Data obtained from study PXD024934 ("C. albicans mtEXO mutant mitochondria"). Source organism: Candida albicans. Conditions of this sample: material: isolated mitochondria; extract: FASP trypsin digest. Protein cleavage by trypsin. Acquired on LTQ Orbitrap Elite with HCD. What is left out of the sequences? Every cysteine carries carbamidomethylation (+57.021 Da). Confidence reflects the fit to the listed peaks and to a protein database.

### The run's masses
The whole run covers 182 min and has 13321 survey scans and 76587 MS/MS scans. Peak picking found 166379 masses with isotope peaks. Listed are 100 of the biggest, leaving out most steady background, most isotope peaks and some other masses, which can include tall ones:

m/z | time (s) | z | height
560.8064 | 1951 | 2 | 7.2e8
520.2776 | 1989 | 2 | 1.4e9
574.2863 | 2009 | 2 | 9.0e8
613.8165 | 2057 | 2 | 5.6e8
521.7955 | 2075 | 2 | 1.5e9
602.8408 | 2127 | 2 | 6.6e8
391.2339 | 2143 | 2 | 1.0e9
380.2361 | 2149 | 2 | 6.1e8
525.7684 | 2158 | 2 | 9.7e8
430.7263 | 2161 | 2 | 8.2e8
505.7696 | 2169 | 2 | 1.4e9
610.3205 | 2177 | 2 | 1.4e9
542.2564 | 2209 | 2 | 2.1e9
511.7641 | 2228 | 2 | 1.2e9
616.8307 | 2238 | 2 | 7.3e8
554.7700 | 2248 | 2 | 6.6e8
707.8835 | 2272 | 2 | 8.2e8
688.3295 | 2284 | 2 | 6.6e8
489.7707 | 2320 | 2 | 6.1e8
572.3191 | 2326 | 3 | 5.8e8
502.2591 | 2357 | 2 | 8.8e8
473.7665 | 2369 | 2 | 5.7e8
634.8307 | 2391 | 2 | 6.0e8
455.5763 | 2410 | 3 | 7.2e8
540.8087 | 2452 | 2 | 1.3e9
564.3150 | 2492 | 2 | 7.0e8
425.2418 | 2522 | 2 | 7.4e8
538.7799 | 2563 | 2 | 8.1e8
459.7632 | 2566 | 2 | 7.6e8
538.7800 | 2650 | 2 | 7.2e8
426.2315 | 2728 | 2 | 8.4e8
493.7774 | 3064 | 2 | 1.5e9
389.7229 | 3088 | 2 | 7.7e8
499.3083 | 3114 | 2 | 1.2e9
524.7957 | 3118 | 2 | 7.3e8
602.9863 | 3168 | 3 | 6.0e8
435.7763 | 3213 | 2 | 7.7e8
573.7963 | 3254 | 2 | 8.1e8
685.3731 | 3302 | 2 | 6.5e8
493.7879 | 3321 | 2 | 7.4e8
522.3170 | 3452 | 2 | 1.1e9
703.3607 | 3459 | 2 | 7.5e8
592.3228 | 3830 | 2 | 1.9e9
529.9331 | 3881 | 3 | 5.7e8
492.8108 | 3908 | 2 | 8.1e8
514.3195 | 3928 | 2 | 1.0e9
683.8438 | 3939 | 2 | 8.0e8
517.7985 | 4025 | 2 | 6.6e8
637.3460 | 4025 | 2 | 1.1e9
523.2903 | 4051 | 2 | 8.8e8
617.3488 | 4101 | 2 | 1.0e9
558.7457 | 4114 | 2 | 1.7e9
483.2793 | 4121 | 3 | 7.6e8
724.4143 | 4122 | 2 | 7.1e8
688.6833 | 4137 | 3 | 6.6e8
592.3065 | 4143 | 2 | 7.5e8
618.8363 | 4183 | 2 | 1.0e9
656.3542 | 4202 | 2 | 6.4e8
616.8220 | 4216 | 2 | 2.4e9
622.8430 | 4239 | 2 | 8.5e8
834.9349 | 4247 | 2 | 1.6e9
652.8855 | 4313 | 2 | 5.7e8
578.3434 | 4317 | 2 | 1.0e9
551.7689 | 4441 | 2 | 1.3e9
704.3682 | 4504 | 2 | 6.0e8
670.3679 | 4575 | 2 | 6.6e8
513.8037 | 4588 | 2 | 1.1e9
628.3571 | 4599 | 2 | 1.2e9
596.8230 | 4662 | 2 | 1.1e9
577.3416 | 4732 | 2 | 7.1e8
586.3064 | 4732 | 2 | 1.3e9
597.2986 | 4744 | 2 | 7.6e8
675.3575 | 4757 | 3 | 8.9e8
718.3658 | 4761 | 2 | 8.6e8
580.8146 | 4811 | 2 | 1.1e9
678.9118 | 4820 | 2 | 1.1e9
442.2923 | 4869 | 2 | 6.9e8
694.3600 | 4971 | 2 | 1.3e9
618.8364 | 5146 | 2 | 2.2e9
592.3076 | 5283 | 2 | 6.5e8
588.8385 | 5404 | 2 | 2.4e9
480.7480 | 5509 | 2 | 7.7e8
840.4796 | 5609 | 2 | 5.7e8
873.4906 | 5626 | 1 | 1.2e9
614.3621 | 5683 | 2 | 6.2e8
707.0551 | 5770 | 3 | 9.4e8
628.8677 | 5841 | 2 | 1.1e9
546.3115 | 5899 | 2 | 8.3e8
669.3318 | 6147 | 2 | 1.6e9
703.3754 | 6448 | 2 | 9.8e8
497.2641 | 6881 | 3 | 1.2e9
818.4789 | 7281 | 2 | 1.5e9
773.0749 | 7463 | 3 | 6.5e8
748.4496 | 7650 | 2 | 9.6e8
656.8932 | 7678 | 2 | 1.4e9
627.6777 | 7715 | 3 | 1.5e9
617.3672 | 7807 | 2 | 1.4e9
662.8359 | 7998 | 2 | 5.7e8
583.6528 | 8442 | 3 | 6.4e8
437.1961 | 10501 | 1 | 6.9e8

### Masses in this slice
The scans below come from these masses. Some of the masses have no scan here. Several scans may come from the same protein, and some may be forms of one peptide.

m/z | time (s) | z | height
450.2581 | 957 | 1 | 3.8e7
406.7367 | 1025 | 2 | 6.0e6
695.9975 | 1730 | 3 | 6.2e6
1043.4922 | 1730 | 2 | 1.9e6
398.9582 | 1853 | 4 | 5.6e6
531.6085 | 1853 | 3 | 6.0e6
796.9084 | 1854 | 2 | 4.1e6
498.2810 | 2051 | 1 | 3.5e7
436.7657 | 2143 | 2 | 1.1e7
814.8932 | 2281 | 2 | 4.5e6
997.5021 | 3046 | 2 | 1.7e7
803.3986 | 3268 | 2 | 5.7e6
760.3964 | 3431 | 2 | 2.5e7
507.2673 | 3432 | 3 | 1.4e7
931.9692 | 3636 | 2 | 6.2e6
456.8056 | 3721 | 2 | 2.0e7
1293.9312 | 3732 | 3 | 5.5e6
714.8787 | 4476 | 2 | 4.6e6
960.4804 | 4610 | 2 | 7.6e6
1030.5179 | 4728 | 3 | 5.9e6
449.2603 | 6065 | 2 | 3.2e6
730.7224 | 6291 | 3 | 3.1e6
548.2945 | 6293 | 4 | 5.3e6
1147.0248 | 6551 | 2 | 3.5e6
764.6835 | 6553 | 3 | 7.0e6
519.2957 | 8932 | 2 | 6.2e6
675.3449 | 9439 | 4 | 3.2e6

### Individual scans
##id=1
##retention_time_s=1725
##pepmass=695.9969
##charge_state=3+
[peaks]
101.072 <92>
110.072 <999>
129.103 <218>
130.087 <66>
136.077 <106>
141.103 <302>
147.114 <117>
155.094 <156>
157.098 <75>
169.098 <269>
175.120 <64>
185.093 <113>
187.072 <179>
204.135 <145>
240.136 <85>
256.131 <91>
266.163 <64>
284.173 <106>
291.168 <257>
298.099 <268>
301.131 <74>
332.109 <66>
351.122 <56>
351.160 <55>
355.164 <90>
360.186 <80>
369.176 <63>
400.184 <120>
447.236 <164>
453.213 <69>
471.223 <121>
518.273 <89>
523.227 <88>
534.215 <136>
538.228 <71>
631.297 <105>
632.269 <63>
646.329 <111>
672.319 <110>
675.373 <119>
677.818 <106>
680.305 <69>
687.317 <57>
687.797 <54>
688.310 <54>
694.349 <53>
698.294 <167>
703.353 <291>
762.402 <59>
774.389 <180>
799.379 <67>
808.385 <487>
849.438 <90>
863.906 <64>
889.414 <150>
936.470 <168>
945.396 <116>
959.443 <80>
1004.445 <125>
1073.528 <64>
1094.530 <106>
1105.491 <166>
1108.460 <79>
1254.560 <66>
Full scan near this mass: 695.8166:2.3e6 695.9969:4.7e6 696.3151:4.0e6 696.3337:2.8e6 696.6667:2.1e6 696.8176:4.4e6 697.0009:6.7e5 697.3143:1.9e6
Identified fragments: imm(Q) (101.072), imm(H) (110.072), y1-H2O (129.103), y1-NH3 (130.087), a2 (141.103), y1 (147.114), internal PS-CO (157.098), b2 (169.098), internal PS (185.093), internal AD (187.072), y2 (204.135), internal PAA (240.136), b3 (256.131), y3 (291.168), internal PAAD (355.164), internal PSSQ (400.184), b5-H2O (453.213), b5 (471.223), y21+++ (672.319), y7 (675.373), y14-NH3++ (680.305), y8 (762.402), y17-H2O++ (799.379), y17++ (808.385), y9 (849.438), y18-NH3++ (863.906), b19-H2O++ (889.414), y10 (936.470), y20++ (959.443), y11 (1073.528)
Candidates:
- APSSQPAADSTHSSSPSSISGK, probability 99%
Another precursor seems to contribute: HCAQAYVDYHK [z=2] - y2 (284.173), b2 (298.099), y3 (447.236), b8 (945.396), y9 (1094.530), b9 (1108.460), y10 (1254.560)

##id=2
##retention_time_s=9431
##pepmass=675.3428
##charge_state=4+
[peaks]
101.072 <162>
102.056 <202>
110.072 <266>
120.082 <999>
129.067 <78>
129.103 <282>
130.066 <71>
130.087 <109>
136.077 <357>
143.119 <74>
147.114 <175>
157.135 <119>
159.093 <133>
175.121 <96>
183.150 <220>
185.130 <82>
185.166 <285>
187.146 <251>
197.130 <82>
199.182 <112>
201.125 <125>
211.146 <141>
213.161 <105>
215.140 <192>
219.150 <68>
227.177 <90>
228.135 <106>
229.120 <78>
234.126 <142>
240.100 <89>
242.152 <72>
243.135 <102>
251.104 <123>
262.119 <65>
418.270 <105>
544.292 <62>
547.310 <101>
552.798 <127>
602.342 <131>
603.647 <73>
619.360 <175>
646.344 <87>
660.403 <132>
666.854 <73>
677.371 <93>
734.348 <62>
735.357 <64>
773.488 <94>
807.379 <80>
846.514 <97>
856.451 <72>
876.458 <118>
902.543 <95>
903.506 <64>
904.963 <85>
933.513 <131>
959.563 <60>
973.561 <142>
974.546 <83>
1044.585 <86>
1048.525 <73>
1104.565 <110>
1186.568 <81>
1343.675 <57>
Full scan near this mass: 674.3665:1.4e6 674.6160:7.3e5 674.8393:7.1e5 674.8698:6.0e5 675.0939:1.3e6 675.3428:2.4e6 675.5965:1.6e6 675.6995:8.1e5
Identified fragments: imm(E) (102.056), imm(H) (110.072), imm(F) (120.082), imm(W) (159.093), y1 (175.121), a2 (185.166), b2 (213.161), y5-NH3 (602.342), y5 (619.360), y15++ (876.458), y8 (933.513), y11 (1343.675)
Candidates:
- VLNFEDDIASHISHWSNLPFLSR with an M+1 precursor, probability 60%
- VLN[Deamidated]FEDDIASHISHWSNLPFLSR, probability 20%

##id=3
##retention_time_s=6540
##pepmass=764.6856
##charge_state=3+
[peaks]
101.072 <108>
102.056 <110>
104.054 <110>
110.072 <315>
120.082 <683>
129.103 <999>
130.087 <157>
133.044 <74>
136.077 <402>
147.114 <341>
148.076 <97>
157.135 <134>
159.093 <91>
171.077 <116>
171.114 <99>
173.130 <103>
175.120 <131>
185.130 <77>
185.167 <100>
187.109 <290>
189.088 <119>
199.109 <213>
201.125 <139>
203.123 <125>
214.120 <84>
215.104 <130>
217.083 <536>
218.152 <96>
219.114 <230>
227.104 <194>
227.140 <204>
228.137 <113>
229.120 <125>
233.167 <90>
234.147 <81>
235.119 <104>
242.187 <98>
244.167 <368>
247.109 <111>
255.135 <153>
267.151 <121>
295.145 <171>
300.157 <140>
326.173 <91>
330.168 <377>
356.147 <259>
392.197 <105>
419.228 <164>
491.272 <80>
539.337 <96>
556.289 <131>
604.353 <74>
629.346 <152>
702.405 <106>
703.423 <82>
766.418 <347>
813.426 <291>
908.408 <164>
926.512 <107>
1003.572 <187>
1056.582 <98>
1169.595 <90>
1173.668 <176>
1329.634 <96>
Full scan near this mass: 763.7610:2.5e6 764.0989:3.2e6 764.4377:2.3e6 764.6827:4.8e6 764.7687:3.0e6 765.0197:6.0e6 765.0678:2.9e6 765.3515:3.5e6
Identified fragments: imm(E) (102.056), imm(M) (104.054), imm(H) (110.072), imm(F) (120.082), y1-H2O (129.103), y1-NH3 (130.087), imm(C(cam)) (133.044), y1 (147.114), a2 (189.088), y2-NH3 (201.125), b2 (217.083), y2 (218.152), internal ELG (300.157), b3 (330.168), internal PEE (356.147), y4 (419.228), y5 (556.289), y8 (813.426), y16++ (908.408), y9 (926.512), y11 (1169.595), y12 (1329.634)
Candidates:
- TDIFPEEMCNELGSLHSNAK, probability 99%

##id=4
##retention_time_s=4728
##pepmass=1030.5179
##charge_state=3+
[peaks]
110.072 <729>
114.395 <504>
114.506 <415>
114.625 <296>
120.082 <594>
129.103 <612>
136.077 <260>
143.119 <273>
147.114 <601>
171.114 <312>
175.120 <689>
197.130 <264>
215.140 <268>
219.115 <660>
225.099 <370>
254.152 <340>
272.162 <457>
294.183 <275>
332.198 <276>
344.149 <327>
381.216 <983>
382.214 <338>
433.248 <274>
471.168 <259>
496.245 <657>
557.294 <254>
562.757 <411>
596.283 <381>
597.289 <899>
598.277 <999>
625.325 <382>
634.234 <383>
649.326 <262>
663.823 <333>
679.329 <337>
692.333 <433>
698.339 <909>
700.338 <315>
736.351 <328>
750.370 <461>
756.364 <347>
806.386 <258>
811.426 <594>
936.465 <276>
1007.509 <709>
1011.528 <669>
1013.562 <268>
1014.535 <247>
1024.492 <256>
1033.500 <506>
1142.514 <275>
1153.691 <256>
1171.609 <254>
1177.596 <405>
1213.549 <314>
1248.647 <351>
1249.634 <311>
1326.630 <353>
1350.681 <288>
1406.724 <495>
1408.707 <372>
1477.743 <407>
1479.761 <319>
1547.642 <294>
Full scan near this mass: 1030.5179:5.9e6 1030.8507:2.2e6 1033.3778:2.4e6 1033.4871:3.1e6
Identified fragments: imm(H) (110.072), y1-H2O (129.103), y1 (147.114), b2 (225.099), internal GLT-H2O (254.152), internal GLT (272.162), b12-H2O++ (562.757), b6 (596.283), b6 iso1 (597.289), b13-H2O++ (598.277), b14++ (663.823), y6 (679.329), b15++ (692.333), b8-H2O (736.351), y7 (750.370), b17++ (756.364), y9 (936.465), y10 (1007.509), b12 (1142.514), y12 (1177.596), b13 (1213.549), y13 (1248.647), b14 (1326.630), b31-NH3++ (1350.681), y15 (1406.724), y16 (1477.743)
Candidates:
- HSNSGLTGSEATALGAGVAGTAGIASVAGHNSHK with an M+2 precursor, probability 90%

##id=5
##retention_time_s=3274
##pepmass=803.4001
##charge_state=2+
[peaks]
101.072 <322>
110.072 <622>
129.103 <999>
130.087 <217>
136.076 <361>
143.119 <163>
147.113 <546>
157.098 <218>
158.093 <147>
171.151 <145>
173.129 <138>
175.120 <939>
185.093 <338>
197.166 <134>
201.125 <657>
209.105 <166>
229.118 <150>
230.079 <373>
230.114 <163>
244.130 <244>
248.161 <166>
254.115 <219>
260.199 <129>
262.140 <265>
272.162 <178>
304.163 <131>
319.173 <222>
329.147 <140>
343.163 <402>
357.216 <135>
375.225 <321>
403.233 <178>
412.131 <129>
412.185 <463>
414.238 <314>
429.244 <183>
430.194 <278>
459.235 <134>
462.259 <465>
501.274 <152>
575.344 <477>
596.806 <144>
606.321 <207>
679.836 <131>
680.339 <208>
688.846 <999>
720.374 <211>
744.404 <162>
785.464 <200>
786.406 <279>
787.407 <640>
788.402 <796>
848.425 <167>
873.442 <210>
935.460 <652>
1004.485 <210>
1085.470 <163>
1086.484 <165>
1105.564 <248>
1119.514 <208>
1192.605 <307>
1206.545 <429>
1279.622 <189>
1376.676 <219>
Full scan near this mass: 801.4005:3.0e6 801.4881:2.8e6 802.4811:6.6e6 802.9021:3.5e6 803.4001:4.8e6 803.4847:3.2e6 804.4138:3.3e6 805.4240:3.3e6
Identified fragments: imm(Q) (101.072), y1-NH3 (158.093), y1 (175.120), a2 (201.125), b2 (229.118), internal SVG (244.130), y3 (319.173), internal PSSG (329.147), y12++ (596.806), y6 (606.321), y14-H2O++ (679.836), y14-NH3++ (680.339), y14++ (688.846), y7 (720.374), y8 (848.425), y9 (935.460), y11 (1105.564), y12 (1192.605), y13 (1279.622), y14 (1376.676)
Candidates:
- DIPSSGLSQNTSVGSR with an M+1 precursor, probability 99%

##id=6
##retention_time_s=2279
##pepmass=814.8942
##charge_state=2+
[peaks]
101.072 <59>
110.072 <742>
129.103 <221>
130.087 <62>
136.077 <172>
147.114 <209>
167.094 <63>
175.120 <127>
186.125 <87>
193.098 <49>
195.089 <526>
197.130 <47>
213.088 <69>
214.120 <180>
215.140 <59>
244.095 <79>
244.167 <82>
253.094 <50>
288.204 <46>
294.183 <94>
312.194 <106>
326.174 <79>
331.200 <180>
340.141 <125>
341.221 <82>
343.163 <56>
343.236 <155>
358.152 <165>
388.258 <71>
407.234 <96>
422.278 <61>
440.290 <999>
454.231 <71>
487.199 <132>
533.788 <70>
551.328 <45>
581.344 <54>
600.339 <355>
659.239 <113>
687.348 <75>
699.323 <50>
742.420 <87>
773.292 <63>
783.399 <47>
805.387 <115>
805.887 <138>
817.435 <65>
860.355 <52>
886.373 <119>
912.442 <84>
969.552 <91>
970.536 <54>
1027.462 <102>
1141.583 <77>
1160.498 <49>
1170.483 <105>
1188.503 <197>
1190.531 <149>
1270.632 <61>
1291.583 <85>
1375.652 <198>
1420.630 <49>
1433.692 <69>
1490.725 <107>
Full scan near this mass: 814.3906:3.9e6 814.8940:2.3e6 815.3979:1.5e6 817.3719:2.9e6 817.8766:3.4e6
Identified fragments: imm(Q) (101.072), imm(H) (110.072), y1-H2O (129.103), y1-NH3 (130.087), imm(Y) (136.077), y1 (147.114), a2 (167.094), b2 (195.089), internal PV (197.130), internal PPV (294.183), b3-H2O (340.141), internal DGGI (343.163), y3 (343.236), b3 (358.152), y4-H2O (422.278), y4 (440.290), b4 (487.199), y11-H2O++ (533.788), y5-NH3 (551.328), b6 (659.239), y7 (742.420), b8 (773.292), prec-H2O++ (805.387), prec-NH3++ (805.887), b9 (886.373), y10 (969.552), y12 (1141.583), a12 (1160.498), b12-H2O (1170.483), b12 (1188.503), y13 (1270.632), y14 (1433.692), y15 (1490.725)
Candidates:
- HGYEGDGGISSQPPVK with an M+1 precursor, probability 99%

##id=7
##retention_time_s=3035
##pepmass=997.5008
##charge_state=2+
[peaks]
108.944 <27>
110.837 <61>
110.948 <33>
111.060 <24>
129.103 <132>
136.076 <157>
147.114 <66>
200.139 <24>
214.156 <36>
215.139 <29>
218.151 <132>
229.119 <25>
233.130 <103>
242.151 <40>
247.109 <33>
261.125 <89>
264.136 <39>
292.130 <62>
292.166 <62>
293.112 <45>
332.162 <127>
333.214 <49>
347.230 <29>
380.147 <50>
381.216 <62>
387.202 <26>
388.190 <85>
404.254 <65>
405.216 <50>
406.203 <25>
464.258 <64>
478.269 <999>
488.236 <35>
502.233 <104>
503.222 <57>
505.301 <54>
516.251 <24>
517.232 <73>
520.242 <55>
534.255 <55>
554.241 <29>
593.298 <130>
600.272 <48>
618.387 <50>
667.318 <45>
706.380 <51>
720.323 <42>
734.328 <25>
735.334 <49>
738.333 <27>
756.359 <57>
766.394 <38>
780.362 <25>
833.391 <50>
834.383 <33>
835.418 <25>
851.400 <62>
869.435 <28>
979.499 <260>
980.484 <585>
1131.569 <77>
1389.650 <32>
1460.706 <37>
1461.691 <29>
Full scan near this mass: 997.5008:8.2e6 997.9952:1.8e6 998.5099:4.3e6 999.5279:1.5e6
Identified fragments: y1-H2O (129.103), imm(Y) (136.076), y1 (147.114), a2 (215.139), b3-H2O (388.190), b3 (406.203), y11 (1131.569), y13 (1389.650), y14 (1460.706)
Candidates:
- EIYKAEEPEGLTNQSASK, probability 90%

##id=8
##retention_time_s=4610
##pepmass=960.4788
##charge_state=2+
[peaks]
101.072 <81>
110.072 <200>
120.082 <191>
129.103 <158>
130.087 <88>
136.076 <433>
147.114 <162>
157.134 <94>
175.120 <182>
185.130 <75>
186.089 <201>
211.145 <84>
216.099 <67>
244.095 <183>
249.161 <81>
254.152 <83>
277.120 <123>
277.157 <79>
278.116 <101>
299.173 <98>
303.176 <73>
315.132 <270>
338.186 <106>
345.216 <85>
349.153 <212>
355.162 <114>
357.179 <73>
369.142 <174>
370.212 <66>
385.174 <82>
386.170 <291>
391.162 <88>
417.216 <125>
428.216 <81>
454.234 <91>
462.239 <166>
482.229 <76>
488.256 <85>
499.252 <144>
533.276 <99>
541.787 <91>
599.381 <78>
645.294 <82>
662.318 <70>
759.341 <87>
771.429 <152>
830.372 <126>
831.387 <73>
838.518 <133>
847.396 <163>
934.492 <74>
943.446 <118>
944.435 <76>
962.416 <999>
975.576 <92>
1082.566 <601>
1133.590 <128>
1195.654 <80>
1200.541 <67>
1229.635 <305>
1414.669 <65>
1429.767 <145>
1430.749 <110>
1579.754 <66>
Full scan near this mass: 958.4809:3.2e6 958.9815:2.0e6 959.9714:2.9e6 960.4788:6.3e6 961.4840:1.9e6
Identified fragments: imm(Q) (101.072), y1-H2O (129.103), y1-NH3 (130.087), imm(Y) (136.076), y1 (147.114), a2 (216.099), b2 (244.095), y7 (771.429), y8 (934.492), y10 (1133.590)
Candidates:
- NENGQEIAQYPDLAVEK with an M+2 precursor, probability 60%
- NEN[Deamidated]GQEIAQYPDLAVEK with an M+1 precursor, probability 15%
- ESSVSTVFPPSQQIEQR with an M+1 precursor, probability 10%

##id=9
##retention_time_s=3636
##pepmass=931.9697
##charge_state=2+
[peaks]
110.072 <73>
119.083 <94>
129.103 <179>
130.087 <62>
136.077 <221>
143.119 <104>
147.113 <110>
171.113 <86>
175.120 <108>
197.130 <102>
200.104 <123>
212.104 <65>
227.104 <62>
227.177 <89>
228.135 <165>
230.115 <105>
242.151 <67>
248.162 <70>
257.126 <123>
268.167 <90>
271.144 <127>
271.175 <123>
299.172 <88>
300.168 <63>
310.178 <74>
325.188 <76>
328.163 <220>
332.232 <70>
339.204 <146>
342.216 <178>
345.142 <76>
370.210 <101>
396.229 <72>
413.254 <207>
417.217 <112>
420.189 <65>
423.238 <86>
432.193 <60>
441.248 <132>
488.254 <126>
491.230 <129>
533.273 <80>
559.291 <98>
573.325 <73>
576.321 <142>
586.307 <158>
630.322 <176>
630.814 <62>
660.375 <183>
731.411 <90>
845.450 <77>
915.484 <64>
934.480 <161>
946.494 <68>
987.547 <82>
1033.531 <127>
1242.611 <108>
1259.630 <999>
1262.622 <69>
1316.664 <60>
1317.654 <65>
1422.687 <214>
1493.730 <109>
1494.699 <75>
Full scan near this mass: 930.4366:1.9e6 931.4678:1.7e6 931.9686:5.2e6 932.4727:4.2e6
Identified fragments: y1-H2O (129.103), y1-NH3 (130.087), imm(Y) (136.077), a2 (143.119), y1 (147.113), b2 (171.113), internal GAA (200.104), internal PE (227.104), b3 (228.135), internal IGA (242.151), b4 (299.172), a5 (342.216), b5 (370.210), a6 (413.254), b6-H2O (423.238), b6 (441.248), b7-H2O (586.307), y13++ (630.322), y7 (660.375), y8 (731.411), y9 (845.450), y10 (946.494), y11 (1033.531), y13-NH3 (1242.611), y13 (1259.630), y14 (1422.687), y15 (1493.730)
Candidates:
- GIGAAAYPESTNAGNTGLAK, probability 99%

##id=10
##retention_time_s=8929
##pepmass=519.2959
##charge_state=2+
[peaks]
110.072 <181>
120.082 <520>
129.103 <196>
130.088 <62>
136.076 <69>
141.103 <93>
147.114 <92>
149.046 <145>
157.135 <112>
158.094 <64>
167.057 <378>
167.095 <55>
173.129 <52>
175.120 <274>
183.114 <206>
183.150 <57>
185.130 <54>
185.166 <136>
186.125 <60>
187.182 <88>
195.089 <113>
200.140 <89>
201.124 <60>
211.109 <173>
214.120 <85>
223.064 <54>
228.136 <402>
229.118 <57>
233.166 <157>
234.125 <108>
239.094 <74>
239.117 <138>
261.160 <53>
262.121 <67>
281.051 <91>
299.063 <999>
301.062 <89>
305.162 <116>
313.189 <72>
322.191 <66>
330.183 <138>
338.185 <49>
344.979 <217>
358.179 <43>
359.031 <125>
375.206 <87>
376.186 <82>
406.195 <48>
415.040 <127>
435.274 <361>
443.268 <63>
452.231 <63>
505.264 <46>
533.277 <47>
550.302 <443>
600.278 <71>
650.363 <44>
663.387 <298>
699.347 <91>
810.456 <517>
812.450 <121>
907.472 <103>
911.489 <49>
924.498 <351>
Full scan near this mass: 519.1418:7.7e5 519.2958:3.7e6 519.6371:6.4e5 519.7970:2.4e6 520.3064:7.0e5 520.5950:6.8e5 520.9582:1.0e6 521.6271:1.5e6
Identified fragments: imm(F) (120.082), y1-NH3 (158.094), y1 (175.120), a2 (200.140), internal ID-CO (201.124), b2-NH3 (211.109), b2 (228.136), internal ID (229.118), internal FI-CO (233.166), internal NF-CO (234.125), internal FI (261.160), internal NF (262.121), y2-NH3 (305.162), y2 (322.191), b3-NH3 (358.179), b3 (375.206), y3 (435.274), y4-NH3 (533.277), y4 (550.302), y5 (663.387), y6 (810.456), y7-NH3 (907.472), y7 (924.498)
Candidates:
- INFIDLFR, probability 99%

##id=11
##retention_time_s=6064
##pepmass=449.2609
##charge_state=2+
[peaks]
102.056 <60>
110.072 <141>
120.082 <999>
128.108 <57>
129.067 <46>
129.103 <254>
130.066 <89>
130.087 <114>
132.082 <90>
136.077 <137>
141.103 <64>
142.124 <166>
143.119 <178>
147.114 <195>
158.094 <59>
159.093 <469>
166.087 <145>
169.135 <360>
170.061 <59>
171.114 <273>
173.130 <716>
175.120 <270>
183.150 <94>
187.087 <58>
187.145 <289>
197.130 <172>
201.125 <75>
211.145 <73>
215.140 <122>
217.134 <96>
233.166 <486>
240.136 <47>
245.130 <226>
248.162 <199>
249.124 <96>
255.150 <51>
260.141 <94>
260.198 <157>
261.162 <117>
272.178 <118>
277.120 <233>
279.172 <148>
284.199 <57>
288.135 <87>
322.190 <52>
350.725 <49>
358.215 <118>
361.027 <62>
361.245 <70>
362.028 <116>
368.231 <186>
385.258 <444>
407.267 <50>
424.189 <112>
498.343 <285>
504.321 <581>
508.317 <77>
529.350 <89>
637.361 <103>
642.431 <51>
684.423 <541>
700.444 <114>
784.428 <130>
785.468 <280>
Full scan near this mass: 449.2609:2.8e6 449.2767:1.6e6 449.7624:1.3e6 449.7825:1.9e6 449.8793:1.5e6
Identified fragments: imm(E) (102.056), imm(F) (120.082), y1-H2O (129.103), y1-NH3 (130.087), y1 (147.114), a2 (233.166), y2 (248.162), b2 (261.162), y3 (361.245), internal FEF (424.189), y4 (508.317), y5 (637.361), y6 (784.428)
Candidates:
- IFEFLTK, probability 99%
Another precursor seems to contribute: ITWLPIR [z=2] - y1 (175.120), b2 (215.140), y3 (385.258), y4 (498.343), y5 (684.423), y6 (785.468)

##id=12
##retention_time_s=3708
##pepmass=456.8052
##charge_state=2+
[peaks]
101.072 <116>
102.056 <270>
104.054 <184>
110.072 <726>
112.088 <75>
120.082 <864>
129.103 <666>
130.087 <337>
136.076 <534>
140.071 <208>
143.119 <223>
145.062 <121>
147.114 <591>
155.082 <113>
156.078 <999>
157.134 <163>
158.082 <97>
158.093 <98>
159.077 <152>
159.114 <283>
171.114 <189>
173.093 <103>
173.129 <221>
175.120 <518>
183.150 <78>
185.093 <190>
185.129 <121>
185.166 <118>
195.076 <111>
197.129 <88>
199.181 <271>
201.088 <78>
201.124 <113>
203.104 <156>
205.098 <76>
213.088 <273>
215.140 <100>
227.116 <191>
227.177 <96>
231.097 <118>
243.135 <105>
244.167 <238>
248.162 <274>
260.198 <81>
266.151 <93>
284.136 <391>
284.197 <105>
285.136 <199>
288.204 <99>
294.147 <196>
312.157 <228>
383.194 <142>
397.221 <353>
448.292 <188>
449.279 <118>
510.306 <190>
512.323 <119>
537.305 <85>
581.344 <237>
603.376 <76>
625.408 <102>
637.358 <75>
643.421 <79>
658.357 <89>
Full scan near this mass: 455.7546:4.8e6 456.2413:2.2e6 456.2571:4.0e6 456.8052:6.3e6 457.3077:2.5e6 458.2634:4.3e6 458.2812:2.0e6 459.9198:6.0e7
Identified fragments: imm(E) (102.056), imm(R-NH3) (112.088), y1-NH3 (158.093), y1 (175.120), y2 (288.204), prec-NH3++ (448.292), b4 (512.323), b5 (625.408), y5 (643.421)
Candidates:
- RLIELIR, probability 65%
- RILELIR, probability 25%

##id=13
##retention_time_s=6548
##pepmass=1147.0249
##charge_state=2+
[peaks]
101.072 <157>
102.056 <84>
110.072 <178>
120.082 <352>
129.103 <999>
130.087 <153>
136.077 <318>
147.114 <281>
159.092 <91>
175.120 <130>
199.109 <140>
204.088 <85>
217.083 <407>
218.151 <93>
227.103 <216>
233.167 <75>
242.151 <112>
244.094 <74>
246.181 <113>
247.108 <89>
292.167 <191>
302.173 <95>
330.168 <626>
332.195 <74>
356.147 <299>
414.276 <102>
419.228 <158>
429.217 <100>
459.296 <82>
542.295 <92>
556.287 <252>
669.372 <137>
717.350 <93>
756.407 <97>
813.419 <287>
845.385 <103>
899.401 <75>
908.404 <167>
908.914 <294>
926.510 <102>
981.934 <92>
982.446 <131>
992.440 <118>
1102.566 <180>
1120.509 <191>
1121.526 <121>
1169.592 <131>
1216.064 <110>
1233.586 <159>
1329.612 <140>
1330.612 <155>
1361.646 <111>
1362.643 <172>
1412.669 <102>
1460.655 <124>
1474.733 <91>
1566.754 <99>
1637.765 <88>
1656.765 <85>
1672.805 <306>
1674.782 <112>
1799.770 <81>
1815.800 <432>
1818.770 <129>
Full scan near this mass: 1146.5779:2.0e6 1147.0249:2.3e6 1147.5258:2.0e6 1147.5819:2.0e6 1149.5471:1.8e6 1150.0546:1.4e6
Identified fragments: imm(E) (102.056), imm(H) (110.072), imm(F) (120.082), y1-H2O (129.103), y1-NH3 (130.087), y1 (147.114), internal PE-CO (199.109), b2 (217.083), y2 (218.151), internal PE (227.103), internal NE (244.094), a3 (302.173), b3 (330.168), y3 (332.195), internal PEE (356.147), y4 (419.228), y5 (556.287), y6 (669.372), y7 (756.407), y8 (813.419), y16-H2O++ (899.401), y16++ (908.404), y9 (926.510), y17++ (981.934), y11 (1169.592), y12 (1329.612), y12 iso1 (1330.612), y13 (1460.655), y16 (1815.800)
Candidates:
- TDIFPEEMCNELGSLHSNAK with an M+1 precursor, probability 99%

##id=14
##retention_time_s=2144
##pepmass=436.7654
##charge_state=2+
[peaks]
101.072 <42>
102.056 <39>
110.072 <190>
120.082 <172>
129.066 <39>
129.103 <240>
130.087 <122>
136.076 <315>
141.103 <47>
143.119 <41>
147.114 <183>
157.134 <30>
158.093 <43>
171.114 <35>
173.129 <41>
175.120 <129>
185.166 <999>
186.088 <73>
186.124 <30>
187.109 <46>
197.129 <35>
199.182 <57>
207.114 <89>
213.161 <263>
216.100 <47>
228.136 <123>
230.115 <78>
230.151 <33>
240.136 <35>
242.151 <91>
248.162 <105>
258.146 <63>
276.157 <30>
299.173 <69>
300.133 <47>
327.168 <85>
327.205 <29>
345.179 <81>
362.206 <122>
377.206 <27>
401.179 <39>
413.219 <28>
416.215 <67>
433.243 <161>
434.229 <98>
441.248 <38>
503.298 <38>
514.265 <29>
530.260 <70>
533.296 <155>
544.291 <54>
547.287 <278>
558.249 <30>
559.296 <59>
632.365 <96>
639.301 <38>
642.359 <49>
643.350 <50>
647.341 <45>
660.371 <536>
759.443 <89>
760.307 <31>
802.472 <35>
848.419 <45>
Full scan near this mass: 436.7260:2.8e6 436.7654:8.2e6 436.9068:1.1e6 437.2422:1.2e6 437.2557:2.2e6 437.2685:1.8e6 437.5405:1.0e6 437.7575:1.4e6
Identified fragments: y1-H2O (129.103), y1-NH3 (130.087), y1 (147.114), internal NA-CO (158.093), a2 (185.166), internal NA (186.088), b2 (213.161), internal NT (216.100), internal IN (228.136), y2-H2O (230.151), y2 (248.162), internal INA (299.173), internal NAN (300.133), internal VIN (327.205), y3-NH3 (345.179), y3 (362.206), internal NANT (401.179), internal INAN (413.219), y4-NH3 (416.215), y4 (433.243), y5-NH3 (530.260), y5 (547.287), y6-H2O (642.359), y6-NH3 (643.350), y6 (660.371), y7 (759.443)
Candidates:
- LVINANTK, probability 99%

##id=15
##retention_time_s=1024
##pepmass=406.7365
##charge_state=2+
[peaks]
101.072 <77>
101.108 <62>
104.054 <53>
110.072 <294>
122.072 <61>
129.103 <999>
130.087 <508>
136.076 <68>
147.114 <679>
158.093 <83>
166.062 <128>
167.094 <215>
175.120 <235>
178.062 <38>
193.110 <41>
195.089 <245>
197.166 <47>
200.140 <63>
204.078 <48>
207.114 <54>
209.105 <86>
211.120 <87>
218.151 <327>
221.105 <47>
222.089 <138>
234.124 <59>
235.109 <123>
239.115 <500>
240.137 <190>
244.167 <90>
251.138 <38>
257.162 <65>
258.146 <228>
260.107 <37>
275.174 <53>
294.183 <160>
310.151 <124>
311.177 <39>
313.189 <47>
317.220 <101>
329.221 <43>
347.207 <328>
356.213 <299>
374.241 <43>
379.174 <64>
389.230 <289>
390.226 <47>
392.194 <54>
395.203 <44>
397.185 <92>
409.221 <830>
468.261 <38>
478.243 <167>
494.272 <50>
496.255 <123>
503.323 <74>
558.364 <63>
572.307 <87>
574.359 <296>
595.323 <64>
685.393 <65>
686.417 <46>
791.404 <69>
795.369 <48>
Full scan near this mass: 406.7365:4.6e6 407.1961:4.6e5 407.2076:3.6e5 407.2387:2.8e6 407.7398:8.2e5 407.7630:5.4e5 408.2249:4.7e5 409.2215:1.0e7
Identified fragments: imm(K) (101.108), imm(H) (110.072), y1-H2O (129.103), y1-NH3 (130.087), y1 (147.114), y2-H2O (200.140), internal HA (209.105), a2 (211.120), y2 (218.151), b2-H2O (221.105), b2 (239.115), internal ASV-H2O (240.137), internal ASV (258.146), b3 (310.151), y3 (317.220), y7-H2O++ (347.207), y7++ (356.213), b4-H2O (379.174), internal HASV (395.203), b4 (397.185), a5 (468.261), b5-H2O (478.243), b5 (496.255), y5 (503.323), y6 (574.359), b6 (595.323)
Candidates:
- THASVVAK, probability 99%

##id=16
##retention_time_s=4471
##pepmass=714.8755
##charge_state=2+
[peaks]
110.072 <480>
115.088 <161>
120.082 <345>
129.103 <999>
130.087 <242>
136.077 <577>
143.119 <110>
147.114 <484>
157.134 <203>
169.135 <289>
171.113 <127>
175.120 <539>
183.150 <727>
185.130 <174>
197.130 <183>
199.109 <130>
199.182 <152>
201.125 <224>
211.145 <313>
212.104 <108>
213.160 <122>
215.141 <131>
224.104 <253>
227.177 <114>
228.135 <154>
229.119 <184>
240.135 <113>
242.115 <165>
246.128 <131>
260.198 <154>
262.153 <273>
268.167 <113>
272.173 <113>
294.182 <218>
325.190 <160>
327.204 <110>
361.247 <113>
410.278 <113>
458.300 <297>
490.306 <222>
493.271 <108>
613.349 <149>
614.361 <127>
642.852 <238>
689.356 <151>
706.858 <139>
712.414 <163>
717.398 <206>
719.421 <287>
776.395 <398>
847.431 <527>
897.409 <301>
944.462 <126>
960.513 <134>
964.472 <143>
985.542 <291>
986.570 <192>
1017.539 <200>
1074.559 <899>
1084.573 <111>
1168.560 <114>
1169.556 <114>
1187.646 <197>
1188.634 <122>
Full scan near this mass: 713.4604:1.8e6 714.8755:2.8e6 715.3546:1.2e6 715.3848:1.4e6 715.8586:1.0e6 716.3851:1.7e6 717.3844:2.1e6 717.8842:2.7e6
Identified fragments: y1 (175.120), b3-H2O (224.104), internal LGG (228.135), b3 (242.115), internal PLG (268.167), internal PLGG (325.190), y13++ (642.852), y6 (689.356), y7 (776.395), y8 (847.431), y9 (960.513), y10 (1017.539), y11 (1074.559), y12 (1187.646)
Candidates:
- GSPLGGLASGETNIR, probability 90%

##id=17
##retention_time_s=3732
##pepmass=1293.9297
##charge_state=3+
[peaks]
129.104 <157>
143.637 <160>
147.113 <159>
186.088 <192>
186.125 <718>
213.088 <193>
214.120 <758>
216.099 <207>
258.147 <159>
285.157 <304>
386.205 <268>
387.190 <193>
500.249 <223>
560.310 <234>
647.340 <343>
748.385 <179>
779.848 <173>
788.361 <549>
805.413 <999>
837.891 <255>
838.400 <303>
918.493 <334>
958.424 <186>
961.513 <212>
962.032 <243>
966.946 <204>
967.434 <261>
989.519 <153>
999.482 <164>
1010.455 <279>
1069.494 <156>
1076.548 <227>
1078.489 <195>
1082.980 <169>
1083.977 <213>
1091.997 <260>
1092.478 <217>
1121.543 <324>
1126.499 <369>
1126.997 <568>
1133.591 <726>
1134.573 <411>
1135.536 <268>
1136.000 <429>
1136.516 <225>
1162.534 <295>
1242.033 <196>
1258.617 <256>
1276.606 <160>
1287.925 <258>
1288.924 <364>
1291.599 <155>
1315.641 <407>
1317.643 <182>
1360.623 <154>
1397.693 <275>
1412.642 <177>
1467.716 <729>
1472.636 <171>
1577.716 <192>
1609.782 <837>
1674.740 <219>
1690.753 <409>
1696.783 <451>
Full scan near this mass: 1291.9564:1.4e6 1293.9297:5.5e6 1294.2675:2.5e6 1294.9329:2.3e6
Identified fragments: y1-H2O (129.104), y1 (147.113), internal AN (186.088), a2 (186.125), internal PD (213.088), b2 (214.120), internal NT (216.099), y2-H2O (258.147), b3 (285.157), y3-H2O (386.205), y3-NH3 (387.190), b5 (500.249), y5 (560.310), y6 (647.340), y7 (748.385), b14-NH3++ (779.848), b14++ (788.361), y8 (805.413), b15++ (837.891), b15++ iso1 (838.400), y9 (918.493), b18-H2O++ (958.424), b18++ (967.434), y10 (989.519), b9 (999.482), y11 (1076.548), b20-NH3++ (1083.977), b20++ (1092.478), b21-H2O++ (1126.997), y12 (1133.591), b21++ (1136.000), b10 (1162.534), b23++ (1242.033), prec-H2O+++ (1287.925), y14 (1397.693), b28-H2O++ (1472.636), y16 (1609.782), y32++ (1690.753), y17 (1696.783)
Candidates:
- NVANTPQHHYGNQNVGSN[Deamidated]SYSPDTYGSAIGTSGVQEK, probability 80%

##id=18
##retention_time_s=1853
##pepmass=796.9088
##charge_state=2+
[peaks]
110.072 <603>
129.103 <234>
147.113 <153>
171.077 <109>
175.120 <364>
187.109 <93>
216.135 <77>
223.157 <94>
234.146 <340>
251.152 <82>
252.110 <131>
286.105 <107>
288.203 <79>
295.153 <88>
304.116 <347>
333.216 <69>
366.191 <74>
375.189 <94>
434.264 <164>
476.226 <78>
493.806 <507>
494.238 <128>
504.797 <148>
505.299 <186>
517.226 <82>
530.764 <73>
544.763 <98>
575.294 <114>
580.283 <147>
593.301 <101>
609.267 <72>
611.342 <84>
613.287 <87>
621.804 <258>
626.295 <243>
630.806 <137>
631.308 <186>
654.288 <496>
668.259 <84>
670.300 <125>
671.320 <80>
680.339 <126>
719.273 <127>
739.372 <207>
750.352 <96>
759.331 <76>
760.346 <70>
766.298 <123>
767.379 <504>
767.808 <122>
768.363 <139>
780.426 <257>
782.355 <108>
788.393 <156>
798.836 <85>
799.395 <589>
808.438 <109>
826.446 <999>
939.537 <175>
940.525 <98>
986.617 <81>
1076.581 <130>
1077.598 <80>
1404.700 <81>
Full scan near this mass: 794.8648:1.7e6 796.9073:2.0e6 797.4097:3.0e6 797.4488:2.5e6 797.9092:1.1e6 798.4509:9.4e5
Identified fragments: imm(H) (110.072), y1-H2O (129.103), y1 (147.113), b2-H2O (171.077), internal VS (187.109), y2-H2O (216.135), internal HI-CO (223.157), y2 (234.146), internal HI (251.152), internal NH (252.110), b3-H2O (286.105), b3 (304.116), y3 (333.216), b7-H2O++ (375.189), y4 (434.264), internal PSHAT (494.238), y5 (505.299), b5 (517.226), b10++ (544.763), b11++ (580.283), b12-H2O++ (621.804), a6 (626.295), b12++ (630.806), b12++ iso1 (631.308), b6 (654.288), b13++ (680.339), b7-NH3 (750.352), b7 (767.379), prec-NH3++ (788.393), y8-H2O (808.438), y8 (826.446), y9 (939.537), y10 (1076.581)
Candidates:
- STDVNHIPSHATVSK, probability 99%

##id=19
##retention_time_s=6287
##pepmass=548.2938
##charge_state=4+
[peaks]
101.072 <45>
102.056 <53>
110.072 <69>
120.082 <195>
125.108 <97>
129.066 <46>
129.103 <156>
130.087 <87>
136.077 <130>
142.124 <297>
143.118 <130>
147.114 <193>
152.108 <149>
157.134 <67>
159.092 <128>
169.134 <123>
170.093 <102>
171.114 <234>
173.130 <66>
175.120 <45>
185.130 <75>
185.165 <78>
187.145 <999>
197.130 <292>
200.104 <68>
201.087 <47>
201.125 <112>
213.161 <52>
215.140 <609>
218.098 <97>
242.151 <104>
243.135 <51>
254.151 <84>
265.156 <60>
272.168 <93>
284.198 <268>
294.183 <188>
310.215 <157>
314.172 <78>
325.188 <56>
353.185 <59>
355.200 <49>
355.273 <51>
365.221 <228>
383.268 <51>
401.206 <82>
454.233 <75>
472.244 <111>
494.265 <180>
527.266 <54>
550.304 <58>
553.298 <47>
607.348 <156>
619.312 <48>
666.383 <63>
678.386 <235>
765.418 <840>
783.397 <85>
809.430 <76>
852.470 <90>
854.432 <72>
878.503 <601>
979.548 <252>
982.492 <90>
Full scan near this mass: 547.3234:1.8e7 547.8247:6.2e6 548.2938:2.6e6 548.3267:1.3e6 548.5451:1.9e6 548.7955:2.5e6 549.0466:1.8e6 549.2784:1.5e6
Identified fragments: a1 (102.056), imm(H) (110.072), imm(F) (120.082), y1-H2O (129.103), y1-NH3 (130.087), y1 (147.114), b2 (201.087), b4-H2O (353.185), y9-H2O++ (454.233), y11++ (527.266), y7 (783.397), y8 (854.432), y10 (982.492)
Candidates:
- EAAVVGGAGLAGLAAGAAGTFGHHK, probability 90%
Another precursor seems to contribute: LTISAIEAFK [z=2] - b2 (215.140), y2 (294.183), y3 (365.221), y4 (494.265), y5 (607.348), y6 (678.386), y7 (765.418), y8 (878.503), y9 (979.548)

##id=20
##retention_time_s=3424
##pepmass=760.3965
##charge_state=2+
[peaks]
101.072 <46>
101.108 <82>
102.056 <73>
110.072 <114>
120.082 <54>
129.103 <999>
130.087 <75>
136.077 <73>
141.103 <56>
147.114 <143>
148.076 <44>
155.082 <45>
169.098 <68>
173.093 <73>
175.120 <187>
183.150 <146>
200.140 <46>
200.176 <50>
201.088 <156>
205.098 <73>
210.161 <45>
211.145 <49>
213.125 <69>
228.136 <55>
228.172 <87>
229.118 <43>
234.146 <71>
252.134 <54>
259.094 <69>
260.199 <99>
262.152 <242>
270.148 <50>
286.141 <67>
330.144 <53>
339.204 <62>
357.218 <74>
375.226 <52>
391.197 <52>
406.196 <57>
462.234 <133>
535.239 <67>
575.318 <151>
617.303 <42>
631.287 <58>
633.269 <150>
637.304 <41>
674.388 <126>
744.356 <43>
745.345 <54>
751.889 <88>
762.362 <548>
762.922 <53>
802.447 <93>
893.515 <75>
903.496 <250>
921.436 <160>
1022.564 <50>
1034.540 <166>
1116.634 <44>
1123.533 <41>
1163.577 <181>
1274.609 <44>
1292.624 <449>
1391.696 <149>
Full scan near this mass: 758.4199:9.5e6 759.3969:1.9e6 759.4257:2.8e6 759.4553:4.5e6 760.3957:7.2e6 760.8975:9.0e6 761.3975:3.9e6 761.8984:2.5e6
Identified fragments: imm(Q) (101.072), a1 (101.108), imm(E) (102.056), y1 (175.120), a2 (200.176), b2-H2O (210.161), b2-NH3 (211.145), b2 (228.172), y2 (262.152), b3-H2O (339.204), b3 (357.218), y3 (391.197), y4 (462.234), y5 (575.318), b5 (617.303), y6 (674.388), prec-NH3++ (751.889), y7 (802.447), y8 (903.496), y9 (1034.540), y10 (1163.577), y11-H2O (1274.609), y11 (1292.624), y12 (1391.696)
Candidates:
- KVEEMTQVIAESR, probability 99%

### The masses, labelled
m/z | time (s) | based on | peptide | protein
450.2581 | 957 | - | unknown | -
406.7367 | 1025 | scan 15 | THASVVAK | Uncharacterized protein (A0A1D8PF42)
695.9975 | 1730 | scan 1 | APSSQPAADSTHSSSPSSISGK | Uncharacterized protein (A0A1D8PF42)
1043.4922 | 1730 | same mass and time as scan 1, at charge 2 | APSSQPAADSTHSSSPSSISGK | Uncharacterized protein (A0A1D8PF42)
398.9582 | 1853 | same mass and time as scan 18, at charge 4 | STDVNHIPSHATVSK | Uncharacterized protein (A0A1D8PF42)
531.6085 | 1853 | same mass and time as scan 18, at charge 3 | STDVNHIPSHATVSK | Uncharacterized protein (A0A1D8PF42)
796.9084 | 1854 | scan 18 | STDVNHIPSHATVSK | Uncharacterized protein (A0A1D8PF42)
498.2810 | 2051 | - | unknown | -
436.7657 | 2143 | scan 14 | LVINANTK | Uncharacterized protein (A0A1D8PF42)
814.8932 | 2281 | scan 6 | HGYEGDGGISSQPPVK with an M+1 precursor | Uncharacterized protein (A0A1D8PF42)
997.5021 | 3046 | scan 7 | EIYKAEEPEGLTNQSASK | Uncharacterized protein (A0A1D8PF42)
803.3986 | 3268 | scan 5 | DIPSSGLSQNTSVGSR with an M+1 precursor | Uncharacterized protein (A0A1D8PF42)
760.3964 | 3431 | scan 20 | KVEEMTQVIAESR | RPL36
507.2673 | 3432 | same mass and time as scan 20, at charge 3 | KVEEMTQVIAESR | RPL36
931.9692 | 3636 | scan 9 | GIGAAAYPESTNAGNTGLAK | Uncharacterized protein (A0A1D8PF42)
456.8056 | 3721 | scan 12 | RLIELIR (I or L uncertain) | RPL36
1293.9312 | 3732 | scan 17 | NVANTPQHHYGNQNVGSN[Deamidated]SYSPDTYGSAIGTSGVQEK (uncertain) | Uncharacterized protein (A0A1D8PF42), if the peptide is right
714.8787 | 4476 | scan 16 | GSPLGGLASGETNIR | Uncharacterized protein (A0A1D8PF42)
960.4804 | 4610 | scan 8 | NENGQEIAQYPDLAVEK with an M+2 precursor (uncertain) | Uncharacterized protein (A0A1D8PF42), if the peptide is right
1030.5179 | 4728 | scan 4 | HSNSGLTGSEATALGAGVAGTAGIASVAGHNSHK with an M+2 precursor | Uncharacterized protein (A0A1D8PF42)
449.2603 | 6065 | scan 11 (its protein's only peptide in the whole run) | IFEFLTK | Uncharacterized protein (Q5AGY4) (rests on one peptide)
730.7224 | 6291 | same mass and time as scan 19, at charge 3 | EAAVVGGAGLAGLAAGAAGTFGHHK | Uncharacterized protein (A0A1D8PF42)
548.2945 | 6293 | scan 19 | EAAVVGGAGLAGLAAGAAGTFGHHK | Uncharacterized protein (A0A1D8PF42)
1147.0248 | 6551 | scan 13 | TDIFPEEMCNELGSLHSNAK with an M+1 precursor | ABC1 atypical kinase-like domain-containing protein (A0A1D8PLH5)
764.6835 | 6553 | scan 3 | TDIFPEEMCNELGSLHSNAK | ABC1 atypical kinase-like domain-containing protein (A0A1D8PLH5)
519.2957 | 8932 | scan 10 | INFIDLFR | ABC1 atypical kinase-like domain-containing protein (A0A1D8PLH5)
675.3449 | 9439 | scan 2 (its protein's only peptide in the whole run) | VLNFEDDIASHISHWSNLPFLSR with an M+1 precursor (uncertain) | Uncharacterized protein (Q5AGY4), if the peptide is right (rests on one peptide)

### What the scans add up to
- Scans 1, 4, 5, 6, 7, 9, 14, 15, 16, 18 and 19: 11 peptides of Uncharacterized protein (CAALFM_C111200WA, A0A1D8PF42). These scans cover residues 1855-1879, 1946-2009, 2037-2085, 2095-2110, 2150-2157, 2333-2352 and 2443-2457 of its 2551 residues. Scans 8 and 17 may belong here too.
- Scans 3, 10 and 13: 2 peptides of ABC1 atypical kinase-like domain-containing protein (CAALFM_C402160CA, A0A1D8PLH5). These scans cover residues 200-219 and 532-539 of its 699 residues.
- Scans 12 and 20: 2 peptides of Large ribosomal subunit protein eL36 (RPL36, A0A1D8PH21). These scans cover residues 55-61 and 85-97 of its 99 residues.